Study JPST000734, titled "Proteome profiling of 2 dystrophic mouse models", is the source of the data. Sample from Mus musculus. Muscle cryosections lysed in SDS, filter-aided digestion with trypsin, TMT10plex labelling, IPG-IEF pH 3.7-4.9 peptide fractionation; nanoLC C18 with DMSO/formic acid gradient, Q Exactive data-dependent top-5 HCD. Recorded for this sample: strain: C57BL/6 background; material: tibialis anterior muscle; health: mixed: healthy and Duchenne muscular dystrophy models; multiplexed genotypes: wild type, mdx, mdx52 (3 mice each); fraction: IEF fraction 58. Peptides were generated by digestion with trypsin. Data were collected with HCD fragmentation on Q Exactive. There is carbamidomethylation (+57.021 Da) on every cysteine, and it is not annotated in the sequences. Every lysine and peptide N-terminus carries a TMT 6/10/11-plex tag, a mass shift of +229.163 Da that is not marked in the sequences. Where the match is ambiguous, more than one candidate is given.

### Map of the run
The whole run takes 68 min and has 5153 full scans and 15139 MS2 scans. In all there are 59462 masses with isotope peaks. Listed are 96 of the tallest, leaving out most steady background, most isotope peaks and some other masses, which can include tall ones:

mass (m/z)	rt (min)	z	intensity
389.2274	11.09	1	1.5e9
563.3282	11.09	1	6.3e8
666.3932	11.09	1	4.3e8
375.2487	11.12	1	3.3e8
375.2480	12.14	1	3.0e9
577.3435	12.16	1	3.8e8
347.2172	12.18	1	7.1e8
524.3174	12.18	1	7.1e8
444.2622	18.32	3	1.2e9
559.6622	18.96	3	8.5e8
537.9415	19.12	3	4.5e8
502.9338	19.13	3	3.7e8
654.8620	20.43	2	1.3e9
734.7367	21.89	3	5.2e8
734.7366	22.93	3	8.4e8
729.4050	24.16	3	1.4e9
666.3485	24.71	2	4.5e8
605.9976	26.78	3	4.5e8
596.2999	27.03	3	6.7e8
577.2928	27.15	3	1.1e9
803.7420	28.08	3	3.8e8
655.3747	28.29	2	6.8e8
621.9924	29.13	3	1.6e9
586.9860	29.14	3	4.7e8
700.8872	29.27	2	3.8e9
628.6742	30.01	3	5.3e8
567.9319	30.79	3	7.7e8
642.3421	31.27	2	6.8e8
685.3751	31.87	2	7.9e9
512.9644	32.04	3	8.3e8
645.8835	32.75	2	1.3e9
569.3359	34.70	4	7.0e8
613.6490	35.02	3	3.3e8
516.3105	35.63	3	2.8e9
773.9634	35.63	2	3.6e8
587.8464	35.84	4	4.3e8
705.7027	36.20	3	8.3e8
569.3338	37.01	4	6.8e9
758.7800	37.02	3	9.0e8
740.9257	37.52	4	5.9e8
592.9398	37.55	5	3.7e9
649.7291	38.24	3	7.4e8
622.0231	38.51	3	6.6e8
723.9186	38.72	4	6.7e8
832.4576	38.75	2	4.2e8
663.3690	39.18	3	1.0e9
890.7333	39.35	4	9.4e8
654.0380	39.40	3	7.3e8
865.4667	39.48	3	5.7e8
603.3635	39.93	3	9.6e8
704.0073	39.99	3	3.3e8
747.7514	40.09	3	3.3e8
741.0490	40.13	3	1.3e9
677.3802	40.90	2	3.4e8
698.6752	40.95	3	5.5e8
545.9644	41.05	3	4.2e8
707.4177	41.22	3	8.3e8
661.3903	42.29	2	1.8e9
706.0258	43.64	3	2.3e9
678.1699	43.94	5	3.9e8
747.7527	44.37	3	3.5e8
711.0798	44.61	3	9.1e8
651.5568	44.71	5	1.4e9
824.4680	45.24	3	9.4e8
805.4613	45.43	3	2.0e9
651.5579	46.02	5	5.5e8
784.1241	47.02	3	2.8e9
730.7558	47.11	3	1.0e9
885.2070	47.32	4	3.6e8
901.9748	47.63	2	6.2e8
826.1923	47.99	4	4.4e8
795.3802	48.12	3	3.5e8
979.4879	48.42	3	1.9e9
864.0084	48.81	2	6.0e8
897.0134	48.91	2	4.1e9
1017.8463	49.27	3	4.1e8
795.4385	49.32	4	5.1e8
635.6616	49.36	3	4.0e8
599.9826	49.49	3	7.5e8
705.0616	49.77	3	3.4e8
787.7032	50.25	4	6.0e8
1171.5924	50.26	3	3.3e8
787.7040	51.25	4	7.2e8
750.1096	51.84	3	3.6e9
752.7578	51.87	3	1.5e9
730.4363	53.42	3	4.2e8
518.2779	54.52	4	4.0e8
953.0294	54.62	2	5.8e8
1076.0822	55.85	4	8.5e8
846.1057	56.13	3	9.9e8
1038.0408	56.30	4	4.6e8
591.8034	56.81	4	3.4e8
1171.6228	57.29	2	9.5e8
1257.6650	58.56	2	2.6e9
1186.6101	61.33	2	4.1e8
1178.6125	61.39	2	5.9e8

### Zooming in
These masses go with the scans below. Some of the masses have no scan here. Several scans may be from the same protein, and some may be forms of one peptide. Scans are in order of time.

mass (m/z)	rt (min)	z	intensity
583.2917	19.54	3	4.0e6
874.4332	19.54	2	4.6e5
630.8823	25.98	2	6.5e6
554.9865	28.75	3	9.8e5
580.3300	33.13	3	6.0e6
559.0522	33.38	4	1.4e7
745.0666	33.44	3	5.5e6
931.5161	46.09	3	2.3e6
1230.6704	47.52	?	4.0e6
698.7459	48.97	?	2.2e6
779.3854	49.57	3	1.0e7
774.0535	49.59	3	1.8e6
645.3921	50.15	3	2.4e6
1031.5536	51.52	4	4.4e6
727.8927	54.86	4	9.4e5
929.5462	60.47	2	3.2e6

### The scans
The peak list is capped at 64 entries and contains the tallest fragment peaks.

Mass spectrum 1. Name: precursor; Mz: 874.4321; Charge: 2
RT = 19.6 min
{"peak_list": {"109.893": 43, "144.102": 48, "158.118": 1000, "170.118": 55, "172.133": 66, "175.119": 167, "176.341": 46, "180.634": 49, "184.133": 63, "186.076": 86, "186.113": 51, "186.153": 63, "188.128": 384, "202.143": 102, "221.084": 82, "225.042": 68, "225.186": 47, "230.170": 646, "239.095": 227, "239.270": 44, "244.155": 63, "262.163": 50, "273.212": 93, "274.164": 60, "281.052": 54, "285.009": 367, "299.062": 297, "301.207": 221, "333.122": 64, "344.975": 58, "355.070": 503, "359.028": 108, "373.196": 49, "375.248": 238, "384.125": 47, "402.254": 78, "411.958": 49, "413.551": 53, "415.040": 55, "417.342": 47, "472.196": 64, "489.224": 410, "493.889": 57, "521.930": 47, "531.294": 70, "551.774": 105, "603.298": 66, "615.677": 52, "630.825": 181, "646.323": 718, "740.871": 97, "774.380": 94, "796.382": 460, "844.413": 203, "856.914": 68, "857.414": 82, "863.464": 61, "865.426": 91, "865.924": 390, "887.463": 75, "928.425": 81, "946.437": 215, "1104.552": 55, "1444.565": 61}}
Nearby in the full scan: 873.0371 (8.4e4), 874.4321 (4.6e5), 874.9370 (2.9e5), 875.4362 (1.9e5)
First choice: ATEDQLSERPCGR
P(correct): 0.99
Fragment ions: [(175.12, "y1"), (230.17, "intact tag"), (273.21, "a1"), (301.21, "b1"), (402.25, "b2"), (472.20, "y4-NH3"), (489.22, "y4"), (531.29, "b3"), (551.77, "y9^2"), (646.32, "b4"), (774.38, "b5"), (865.43, "parent-H2O^2"), (865.92, "parent-NH3^2"), (887.46, "b6")]

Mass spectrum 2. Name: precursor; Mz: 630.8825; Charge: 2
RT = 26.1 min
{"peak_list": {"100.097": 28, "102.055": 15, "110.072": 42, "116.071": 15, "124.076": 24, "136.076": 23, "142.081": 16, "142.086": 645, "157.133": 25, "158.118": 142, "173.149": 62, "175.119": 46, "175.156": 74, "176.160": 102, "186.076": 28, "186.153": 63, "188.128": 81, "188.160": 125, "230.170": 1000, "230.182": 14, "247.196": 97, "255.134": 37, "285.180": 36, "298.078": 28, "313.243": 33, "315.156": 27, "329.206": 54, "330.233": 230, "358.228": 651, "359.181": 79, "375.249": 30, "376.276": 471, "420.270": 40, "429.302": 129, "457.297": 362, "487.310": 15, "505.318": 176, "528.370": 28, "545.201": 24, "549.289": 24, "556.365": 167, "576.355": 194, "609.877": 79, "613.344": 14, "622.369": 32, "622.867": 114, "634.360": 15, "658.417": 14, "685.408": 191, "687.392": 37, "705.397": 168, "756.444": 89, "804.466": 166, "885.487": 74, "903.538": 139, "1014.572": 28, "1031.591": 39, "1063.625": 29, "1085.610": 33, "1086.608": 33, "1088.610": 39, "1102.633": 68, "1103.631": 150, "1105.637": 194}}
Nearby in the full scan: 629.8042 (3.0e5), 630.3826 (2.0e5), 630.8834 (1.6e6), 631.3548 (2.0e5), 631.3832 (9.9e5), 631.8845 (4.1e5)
First choice: QVVEAEK
P(correct): 0.99
Fragment ions: [(102.06, "imm E"), (230.17, "intact tag"), (330.23, "a1"), (358.23, "b1"), (376.28, "y1"), (429.30, "a2"), (457.30, "b2"), (487.31, "y2-H2O"), (505.32, "y2"), (528.37, "a3"), (556.37, "b3"), (576.36, "y3"), (622.37, "parent-NH3^2"), (685.41, "b4"), (687.39, "y4-H2O"), (705.40, "y4"), (756.44, "b5"), (804.47, "y5"), (885.49, "b6"), (903.54, "y6")]

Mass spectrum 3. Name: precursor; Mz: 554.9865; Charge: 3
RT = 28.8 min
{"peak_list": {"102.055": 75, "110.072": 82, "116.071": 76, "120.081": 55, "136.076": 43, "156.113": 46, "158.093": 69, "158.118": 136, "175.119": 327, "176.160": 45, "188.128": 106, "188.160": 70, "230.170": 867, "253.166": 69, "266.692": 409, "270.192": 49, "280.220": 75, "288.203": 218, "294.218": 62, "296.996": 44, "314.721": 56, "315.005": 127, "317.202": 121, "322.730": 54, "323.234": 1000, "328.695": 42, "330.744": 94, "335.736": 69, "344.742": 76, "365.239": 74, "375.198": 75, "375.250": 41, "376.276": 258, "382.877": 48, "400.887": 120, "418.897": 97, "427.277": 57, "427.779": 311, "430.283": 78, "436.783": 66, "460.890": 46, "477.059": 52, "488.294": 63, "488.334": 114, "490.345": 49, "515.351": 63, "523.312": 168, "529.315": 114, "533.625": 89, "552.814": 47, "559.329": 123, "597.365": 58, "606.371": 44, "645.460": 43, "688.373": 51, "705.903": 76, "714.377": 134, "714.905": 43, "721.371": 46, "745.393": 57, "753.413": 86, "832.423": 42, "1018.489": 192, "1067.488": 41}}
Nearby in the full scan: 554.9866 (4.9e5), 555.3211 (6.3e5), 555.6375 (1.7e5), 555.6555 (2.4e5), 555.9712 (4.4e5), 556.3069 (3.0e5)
First choice: SIEEGSADLRK
P(correct): 0.99
Fragment ions: [(102.06, "imm E"), (230.17, "intact tag"), (266.69, "y2^2"), (314.72, "y3-NH3^2"), (317.20, "b1"), (323.23, "y3^2"), (376.28, "y1"), (430.28, "b2"), (488.29, "y7^2"), (515.35, "y2-NH3"), (552.81, "y8^2"), (559.33, "b3"), (645.46, "y3"), (688.37, "b4"), (745.39, "b5"), (832.42, "b6"), (1018.49, "b8")]

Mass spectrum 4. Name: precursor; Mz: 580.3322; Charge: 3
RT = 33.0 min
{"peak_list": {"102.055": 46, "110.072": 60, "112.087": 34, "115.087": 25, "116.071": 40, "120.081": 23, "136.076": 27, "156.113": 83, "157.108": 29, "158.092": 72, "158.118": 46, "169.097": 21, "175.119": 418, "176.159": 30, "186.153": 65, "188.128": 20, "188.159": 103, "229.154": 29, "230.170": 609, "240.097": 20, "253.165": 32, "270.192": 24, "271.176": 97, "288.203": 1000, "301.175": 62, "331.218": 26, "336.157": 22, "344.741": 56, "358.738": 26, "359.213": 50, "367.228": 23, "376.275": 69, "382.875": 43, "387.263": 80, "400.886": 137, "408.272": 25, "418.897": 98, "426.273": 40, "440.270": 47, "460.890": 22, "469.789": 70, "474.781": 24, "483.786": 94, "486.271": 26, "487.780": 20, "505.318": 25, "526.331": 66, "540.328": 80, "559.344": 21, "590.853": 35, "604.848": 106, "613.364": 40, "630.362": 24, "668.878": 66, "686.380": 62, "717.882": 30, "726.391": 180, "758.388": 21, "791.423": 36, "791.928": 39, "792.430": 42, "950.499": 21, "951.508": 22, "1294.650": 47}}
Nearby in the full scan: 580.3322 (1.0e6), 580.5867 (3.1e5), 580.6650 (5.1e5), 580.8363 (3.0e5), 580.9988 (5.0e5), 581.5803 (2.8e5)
First choice: EKYSLEQDIR
P(correct): 0.99
Fragment ions: [(102.06, "imm E"), (112.09, "imm R-NH3"), (136.08, "imm Y"), (157.11, "y1-H2O"), (158.09, "y1-NH3"), (175.12, "y1"), (230.17, "intact tag"), (270.19, "y2-H2O"), (271.18, "y2-NH3"), (288.20, "y2"), (331.22, "a1"), (358.74, "b2^2"), (359.21, "b1"), (440.27, "b3^2"), (474.78, "b4-H2O^2"), (483.79, "b4^2"), (540.33, "b5^2"), (604.85, "b6^2"), (668.88, "b7^2"), (717.88, "b8-NH3^2"), (726.39, "b8^2")]

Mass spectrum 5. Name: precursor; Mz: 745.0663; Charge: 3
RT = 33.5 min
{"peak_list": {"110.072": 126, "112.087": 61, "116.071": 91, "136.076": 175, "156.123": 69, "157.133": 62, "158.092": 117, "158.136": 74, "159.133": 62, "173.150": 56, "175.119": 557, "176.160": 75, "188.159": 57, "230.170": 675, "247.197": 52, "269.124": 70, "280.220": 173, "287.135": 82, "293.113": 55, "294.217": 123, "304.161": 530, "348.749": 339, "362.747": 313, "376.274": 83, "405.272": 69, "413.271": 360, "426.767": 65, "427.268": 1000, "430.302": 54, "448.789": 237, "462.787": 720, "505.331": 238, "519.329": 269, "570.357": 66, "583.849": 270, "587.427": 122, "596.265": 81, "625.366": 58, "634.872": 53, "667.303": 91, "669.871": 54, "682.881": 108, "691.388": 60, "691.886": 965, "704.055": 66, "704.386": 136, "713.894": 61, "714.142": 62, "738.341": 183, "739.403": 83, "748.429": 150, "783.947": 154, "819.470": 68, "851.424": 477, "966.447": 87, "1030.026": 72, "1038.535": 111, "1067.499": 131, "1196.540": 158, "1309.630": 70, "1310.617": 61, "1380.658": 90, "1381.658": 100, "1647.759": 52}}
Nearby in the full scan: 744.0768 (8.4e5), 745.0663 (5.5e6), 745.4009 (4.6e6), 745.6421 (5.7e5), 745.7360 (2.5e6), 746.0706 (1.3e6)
First choice: KHEAIETDIAAYEER
P(correct): 0.99
Fragment ions: [(110.07, "imm H"), (112.09, "imm R-NH3"), (136.08, "imm Y"), (158.09, "y1-NH3"), (175.12, "y1"), (230.17, "intact tag"), (287.14, "y2-NH3"), (293.11, "internal YE"), (294.22, "b1^2"), (304.16, "y2"), (362.75, "b2^2"), (427.27, "b3^2"), (462.79, "b4^2"), (519.33, "b5^2"), (583.85, "b6^2"), (587.43, "b1"), (596.27, "y4"), (625.37, "b7-H2O^2"), (667.30, "y5"), (682.88, "b8-H2O^2"), (691.89, "b8^2"), (738.34, "y6"), (748.43, "b9^2"), (783.95, "b10^2"), (819.47, "b11^2"), (851.42, "y7"), (966.45, "y8"), (1067.50, "y9"), (1196.54, "y10"), (1309.63, "y11"), (1380.66, "y12"), (1381.66, "y12 iso1")]

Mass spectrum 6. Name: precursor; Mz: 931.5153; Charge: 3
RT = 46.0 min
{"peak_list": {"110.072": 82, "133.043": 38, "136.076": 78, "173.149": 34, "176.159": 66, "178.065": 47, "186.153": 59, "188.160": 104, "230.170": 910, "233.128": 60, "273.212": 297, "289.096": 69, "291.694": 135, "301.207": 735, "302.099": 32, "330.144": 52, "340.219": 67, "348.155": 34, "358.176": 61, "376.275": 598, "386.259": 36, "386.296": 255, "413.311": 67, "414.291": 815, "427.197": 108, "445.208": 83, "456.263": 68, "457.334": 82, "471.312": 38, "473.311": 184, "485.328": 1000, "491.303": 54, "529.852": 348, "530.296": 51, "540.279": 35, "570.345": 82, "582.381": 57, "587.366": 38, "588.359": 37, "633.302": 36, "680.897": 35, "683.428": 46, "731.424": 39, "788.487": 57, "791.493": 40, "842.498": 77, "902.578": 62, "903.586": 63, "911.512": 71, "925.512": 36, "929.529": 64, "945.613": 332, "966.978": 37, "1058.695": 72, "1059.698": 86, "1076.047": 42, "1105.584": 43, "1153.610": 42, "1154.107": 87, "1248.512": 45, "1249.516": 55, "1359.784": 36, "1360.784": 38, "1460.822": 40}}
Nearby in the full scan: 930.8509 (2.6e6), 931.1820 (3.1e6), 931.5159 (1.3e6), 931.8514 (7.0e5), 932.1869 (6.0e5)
First choice: AIAPPYSLCQTGEDLPKDK via the M+2 peak
P(correct): 0.95
Fragment ions: [(133.04, "imm C(cam)"), (136.08, "imm Y"), (230.17, "intact tag"), (273.21, "a1"), (289.10, "internal CQ"), (301.21, "b1"), (302.10, "internal GED"), (330.14, "internal PYS-H2O"), (348.16, "internal PYS"), (358.18, "internal PPY"), (376.28, "y1"), (386.30, "a2"), (414.29, "b2"), (445.21, "internal PPYS"), (457.33, "a3"), (473.31, "y4^2"), (485.33, "b3"), (491.30, "y2"), (529.85, "y5^2"), (570.35, "internal PKD"), (582.38, "b4"), (587.37, "y6^2"), (683.43, "internal DLPK"), (842.50, "b6"), (911.51, "b7-H2O"), (929.53, "b7"), (945.61, "y4"), (1058.70, "y5"), (1059.70, "y5 iso1"), (1153.61, "y16^2"), (1154.11, "y16^2 iso1"), (1359.78, "y8"), (1360.78, "y8 iso1")]

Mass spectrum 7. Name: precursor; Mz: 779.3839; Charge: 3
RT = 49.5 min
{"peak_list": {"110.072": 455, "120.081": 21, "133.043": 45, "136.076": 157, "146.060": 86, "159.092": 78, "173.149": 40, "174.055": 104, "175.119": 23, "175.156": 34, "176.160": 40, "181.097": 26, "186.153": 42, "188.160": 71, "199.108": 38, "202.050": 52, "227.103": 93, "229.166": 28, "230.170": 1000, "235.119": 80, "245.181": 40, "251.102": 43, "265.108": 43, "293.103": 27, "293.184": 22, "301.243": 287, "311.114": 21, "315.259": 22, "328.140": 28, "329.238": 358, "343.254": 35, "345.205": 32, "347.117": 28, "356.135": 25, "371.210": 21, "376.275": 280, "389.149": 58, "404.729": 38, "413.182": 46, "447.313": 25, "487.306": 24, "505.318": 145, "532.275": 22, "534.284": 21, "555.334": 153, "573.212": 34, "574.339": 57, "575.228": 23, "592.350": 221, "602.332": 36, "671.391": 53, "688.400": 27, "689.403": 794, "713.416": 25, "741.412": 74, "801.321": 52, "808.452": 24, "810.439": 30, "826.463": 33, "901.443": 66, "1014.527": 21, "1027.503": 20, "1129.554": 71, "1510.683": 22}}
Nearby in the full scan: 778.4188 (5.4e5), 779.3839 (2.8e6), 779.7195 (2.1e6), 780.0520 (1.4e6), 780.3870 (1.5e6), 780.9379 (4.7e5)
First choice: VPEWCLDYW[Dioxidation]HPSEK
P(correct): 0.90
Fragment ions: [(110.07, "imm H"), (133.04, "imm C(cam)"), (136.08, "imm Y"), (159.09, "imm W"), (199.11, "internal PE-CO"), (227.10, "internal PE"), (230.17, "intact tag"), (235.12, "internal HP"), (301.24, "a1"), (328.14, "internal W[Dioxidation]H-CO"), (329.24, "b1"), (345.21, "y4^2"), (347.12, "internal WC"), (356.14, "internal W[Dioxidation]H"), (376.28, "y1"), (389.15, "internal CLD"), (404.73, "y5-H2O^2"), (413.18, "internal PEW"), (487.31, "y2-H2O"), (505.32, "y2"), (555.33, "b3"), (573.21, "internal PEWC"), (574.34, "y3-H2O"), (575.23, "internal WCLD"), (592.35, "y3"), (671.39, "y4-H2O"), (689.40, "y4"), (713.42, "a4"), (741.41, "b4"), (801.32, "internal PEWCLD"), (808.45, "y5-H2O"), (826.46, "y5"), (901.44, "b5"), (1014.53, "b6"), (1027.50, "y6-NH3"), (1129.55, "b7"), (1510.68, "b9")]

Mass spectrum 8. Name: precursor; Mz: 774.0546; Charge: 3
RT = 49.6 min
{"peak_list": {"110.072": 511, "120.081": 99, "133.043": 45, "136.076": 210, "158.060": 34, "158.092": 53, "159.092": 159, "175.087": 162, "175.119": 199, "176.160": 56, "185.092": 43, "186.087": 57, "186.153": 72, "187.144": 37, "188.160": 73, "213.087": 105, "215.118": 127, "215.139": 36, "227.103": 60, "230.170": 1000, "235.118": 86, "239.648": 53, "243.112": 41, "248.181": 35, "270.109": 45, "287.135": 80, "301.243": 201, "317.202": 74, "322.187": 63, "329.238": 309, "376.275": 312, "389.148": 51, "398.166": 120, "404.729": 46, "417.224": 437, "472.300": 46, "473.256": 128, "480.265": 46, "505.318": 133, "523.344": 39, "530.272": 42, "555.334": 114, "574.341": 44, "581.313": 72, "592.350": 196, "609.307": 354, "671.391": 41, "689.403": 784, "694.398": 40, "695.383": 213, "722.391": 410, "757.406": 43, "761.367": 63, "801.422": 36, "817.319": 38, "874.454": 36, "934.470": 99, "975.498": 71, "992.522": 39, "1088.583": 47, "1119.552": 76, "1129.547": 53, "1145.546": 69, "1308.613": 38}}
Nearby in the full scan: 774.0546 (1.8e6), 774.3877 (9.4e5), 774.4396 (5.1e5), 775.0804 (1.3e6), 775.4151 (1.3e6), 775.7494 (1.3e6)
Compared with scan 7, the neutral mass is about 15.99 Da lighter. Shared peaks include scan 7's b1, b3, y1, y2, y3 and y4.
First choice: VPEW[Oxidation]CLDYWHPSEK
P(correct): 0.75
Fragment ions: [(110.07, "imm H"), (133.04, "imm C(cam)"), (136.08, "imm Y"), (159.09, "imm W"), (230.17, "intact tag"), (301.24, "a1"), (329.24, "b1"), (376.28, "y1"), (389.15, "internal CLD"), (404.73, "y5-H2O^2"), (505.32, "y2"), (555.33, "b3"), (574.34, "y3-H2O"), (592.35, "y3"), (671.39, "y4-H2O"), (689.40, "y4"), (757.41, "b4"), (817.32, "internal PEW[Oxidation]CLD"), (1145.55, "b7"), (1308.61, "b8")]

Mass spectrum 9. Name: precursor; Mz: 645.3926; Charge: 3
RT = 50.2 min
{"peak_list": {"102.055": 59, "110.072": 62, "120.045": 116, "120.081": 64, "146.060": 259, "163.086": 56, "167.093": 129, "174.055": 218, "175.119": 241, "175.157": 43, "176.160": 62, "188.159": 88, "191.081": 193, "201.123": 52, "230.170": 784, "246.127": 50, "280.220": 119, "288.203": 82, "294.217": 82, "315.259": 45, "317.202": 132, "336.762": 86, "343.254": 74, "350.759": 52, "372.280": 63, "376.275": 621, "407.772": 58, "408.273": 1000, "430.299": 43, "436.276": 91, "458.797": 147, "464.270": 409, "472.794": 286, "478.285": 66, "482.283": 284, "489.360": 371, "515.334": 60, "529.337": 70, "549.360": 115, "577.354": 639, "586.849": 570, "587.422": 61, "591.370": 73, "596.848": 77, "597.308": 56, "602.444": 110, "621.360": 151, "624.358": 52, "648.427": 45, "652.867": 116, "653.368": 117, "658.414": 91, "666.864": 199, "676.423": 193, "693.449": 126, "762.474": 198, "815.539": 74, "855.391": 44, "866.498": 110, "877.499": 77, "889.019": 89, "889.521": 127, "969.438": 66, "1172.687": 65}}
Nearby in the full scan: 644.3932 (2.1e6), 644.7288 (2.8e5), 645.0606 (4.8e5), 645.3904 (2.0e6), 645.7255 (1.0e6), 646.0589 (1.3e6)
First choice: KLDELDCLIK
P(correct): 0.99
Fragment ions: [(102.06, "imm E"), (230.17, "intact tag"), (294.22, "b1^2"), (350.76, "b2^2"), (376.28, "y1"), (408.27, "b3^2"), (472.79, "b4^2"), (489.36, "y2"), (529.34, "b5^2"), (586.85, "b6^2"), (587.42, "b1"), (602.44, "y3"), (666.86, "b7^2"), (762.47, "y4"), (815.54, "b3"), (877.50, "y5"), (1172.69, "b6")]

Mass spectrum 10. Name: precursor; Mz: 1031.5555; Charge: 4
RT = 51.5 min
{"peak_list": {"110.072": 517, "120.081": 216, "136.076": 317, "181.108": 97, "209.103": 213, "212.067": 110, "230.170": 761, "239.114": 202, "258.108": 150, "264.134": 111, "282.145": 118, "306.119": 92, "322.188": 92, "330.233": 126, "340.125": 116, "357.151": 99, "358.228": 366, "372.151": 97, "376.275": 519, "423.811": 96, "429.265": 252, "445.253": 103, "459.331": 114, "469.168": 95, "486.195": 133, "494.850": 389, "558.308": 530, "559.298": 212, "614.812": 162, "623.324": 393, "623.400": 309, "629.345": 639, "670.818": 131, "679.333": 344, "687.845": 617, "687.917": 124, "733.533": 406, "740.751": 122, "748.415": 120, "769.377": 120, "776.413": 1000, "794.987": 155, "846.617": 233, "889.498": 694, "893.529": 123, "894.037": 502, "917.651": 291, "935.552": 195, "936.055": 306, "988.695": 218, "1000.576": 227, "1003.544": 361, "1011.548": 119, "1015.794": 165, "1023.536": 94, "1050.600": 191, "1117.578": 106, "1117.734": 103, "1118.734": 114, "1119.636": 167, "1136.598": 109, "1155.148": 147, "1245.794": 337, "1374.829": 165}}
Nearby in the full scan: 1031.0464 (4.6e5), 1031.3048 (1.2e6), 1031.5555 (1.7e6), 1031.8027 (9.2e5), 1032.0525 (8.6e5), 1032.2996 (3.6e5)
First choice: QAEAFLNNQEYVLAHTEM[Oxidation]PTTLEGAEAAIKK via the M+2 peak
P(correct): 0.90
Runners-up: QAEAFLNNQEYVLAH[Oxidation]TEMPTTLEGAEAAIKK via the M+2 peak (0.05)
The doubt is over which residue is modified.
Fragment ions (first sequence): [(110.07, "imm H"), (120.08, "imm F"), (136.08, "imm Y"), (181.11, "internal AH-CO"), (209.10, "internal AH"), (230.17, "intact tag"), (239.11, "internal HT"), (258.11, "internal QE"), (322.19, "internal LAH"), (330.23, "y5^3"), (357.15, "internal NNQ"), (358.23, "b1"), (372.15, "internal NQE"), (376.28, "y1"), (423.81, "y3^2"), (429.27, "b2"), (459.33, "y4^2"), (486.20, "internal NNQE"), (494.85, "y5^2"), (558.31, "b3"), (623.40, "y8^2"), (629.35, "b4"), (687.92, "y9^2"), (733.53, "y2"), (748.42, "a5"), (776.41, "b5"), (794.99, "y11^2"), (846.62, "y3"), (889.50, "b6"), (894.04, "y13^2"), (917.65, "y4"), (988.70, "y5"), (1003.54, "b7"), (1117.58, "b8"), (1117.73, "y6"), (1118.73, "y6 iso1"), (1245.79, "y8"), (1374.83, "y9")]

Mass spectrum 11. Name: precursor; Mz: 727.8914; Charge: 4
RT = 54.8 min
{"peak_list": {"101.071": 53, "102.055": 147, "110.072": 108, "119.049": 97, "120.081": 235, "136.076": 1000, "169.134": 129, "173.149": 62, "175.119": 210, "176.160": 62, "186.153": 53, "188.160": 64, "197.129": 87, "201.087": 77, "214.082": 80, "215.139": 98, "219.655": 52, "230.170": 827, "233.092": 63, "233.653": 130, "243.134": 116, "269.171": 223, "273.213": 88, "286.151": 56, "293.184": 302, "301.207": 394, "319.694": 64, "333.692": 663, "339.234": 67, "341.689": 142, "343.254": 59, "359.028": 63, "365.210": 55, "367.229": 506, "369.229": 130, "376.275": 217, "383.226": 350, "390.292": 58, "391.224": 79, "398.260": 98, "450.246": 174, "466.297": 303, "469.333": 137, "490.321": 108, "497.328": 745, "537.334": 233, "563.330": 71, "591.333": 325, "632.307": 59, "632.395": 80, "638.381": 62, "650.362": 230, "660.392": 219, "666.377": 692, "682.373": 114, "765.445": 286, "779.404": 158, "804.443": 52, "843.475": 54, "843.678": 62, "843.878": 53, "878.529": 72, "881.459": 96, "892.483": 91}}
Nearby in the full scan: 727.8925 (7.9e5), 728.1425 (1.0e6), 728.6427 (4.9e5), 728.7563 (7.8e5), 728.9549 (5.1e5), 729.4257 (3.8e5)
First choice: unassigned

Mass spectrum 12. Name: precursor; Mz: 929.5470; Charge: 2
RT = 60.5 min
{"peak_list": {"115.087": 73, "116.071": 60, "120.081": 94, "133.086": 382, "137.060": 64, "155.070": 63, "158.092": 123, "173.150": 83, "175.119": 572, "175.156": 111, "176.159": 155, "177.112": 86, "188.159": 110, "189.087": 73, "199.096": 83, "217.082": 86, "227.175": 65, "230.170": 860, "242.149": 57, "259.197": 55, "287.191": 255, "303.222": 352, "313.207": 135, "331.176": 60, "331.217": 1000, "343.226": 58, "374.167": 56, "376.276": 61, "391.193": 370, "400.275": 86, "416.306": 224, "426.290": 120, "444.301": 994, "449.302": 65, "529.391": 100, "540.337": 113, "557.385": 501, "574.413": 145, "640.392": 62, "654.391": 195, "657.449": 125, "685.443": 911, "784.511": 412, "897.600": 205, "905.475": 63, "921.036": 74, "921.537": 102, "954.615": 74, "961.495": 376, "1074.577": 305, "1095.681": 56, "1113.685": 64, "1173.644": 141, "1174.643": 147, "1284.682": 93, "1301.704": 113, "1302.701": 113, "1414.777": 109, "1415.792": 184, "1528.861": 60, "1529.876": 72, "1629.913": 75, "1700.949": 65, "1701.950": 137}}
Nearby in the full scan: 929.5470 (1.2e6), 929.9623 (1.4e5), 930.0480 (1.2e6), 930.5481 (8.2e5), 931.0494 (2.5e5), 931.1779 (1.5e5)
First choice: TLLQVLGGTLLESER
P(correct): 0.99
Fragment ions: [(158.09, "y1-NH3"), (175.12, "y1"), (189.09, "internal ES-CO"), (217.08, "internal ES"), (227.18, "internal LL"), (230.17, "intact tag"), (242.15, "internal LQ"), (303.22, "a1"), (331.22, "b1"), (374.17, "y3-NH3"), (391.19, "y3"), (416.31, "a2"), (426.29, "b2-H2O"), (444.30, "b2"), (529.39, "a3"), (557.39, "b3"), (657.45, "a4"), (685.44, "b4"), (784.51, "b5"), (897.60, "b6"), (921.04, "parent-NH3^2"), (921.54, "parent-NH3^2 iso1"), (954.62, "b7"), (961.50, "y9"), (1074.58, "y10"), (1173.64, "y11"), (1174.64, "y11 iso1"), (1284.68, "y12-NH3"), (1301.70, "y12"), (1302.70, "y12 iso1"), (1414.78, "y13"), (1415.79, "y13 iso1")]

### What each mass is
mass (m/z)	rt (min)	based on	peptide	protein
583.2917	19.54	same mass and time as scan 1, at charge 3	ATEDQLSERPCGR	Arhgef6
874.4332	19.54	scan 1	ATEDQLSERPCGR	Arhgef6
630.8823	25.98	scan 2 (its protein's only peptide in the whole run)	QVVEAEK	Sec23ip (rests on one peptide)
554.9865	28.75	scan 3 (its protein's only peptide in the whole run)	SIEEGSADLRK	Arhgap22 (rests on one peptide)
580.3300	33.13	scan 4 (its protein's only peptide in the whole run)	EKYSLEQDIR	Eps15l1 (rests on one peptide)
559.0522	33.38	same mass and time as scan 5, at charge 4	KHEAIETDIAAYEER	Sptbn1
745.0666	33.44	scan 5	KHEAIETDIAAYEER	Sptbn1
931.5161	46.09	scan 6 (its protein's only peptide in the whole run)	AIAPPYSLCQTGEDLPKDK via the M+2 peak	Otud4 (rests on one peptide)
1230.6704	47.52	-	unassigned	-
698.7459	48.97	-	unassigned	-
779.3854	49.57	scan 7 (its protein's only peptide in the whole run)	VPEWCLDYW[Dioxidation]HPSEK	Ndufb9 (rests on one peptide)
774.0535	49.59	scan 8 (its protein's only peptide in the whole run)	VPEW[Oxidation]CLDYWHPSEK (uncertain)	Ndufb9, if the peptide is right (rests on one peptide)
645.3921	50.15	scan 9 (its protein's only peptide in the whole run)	KLDELDCLIK	Pank2 (rests on one peptide)
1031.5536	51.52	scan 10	QAEAFLNNQEYVLAHTEM[Oxidation]PTTLEGAEAAIKK via the M+2 peak (site uncertain)	Sptbn1
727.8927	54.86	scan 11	unassigned	-
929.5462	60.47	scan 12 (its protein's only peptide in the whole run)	TLLQVLGGTLLESER	Nop9 (rests on one peptide)

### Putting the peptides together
- Scans 5 and 10: 2 peptides of Spectrin beta chain, non-erythrocytic 1 (Sptbn1, Q62261). These scans cover residues 463-477 and 1180-1210 of its 2363 residues.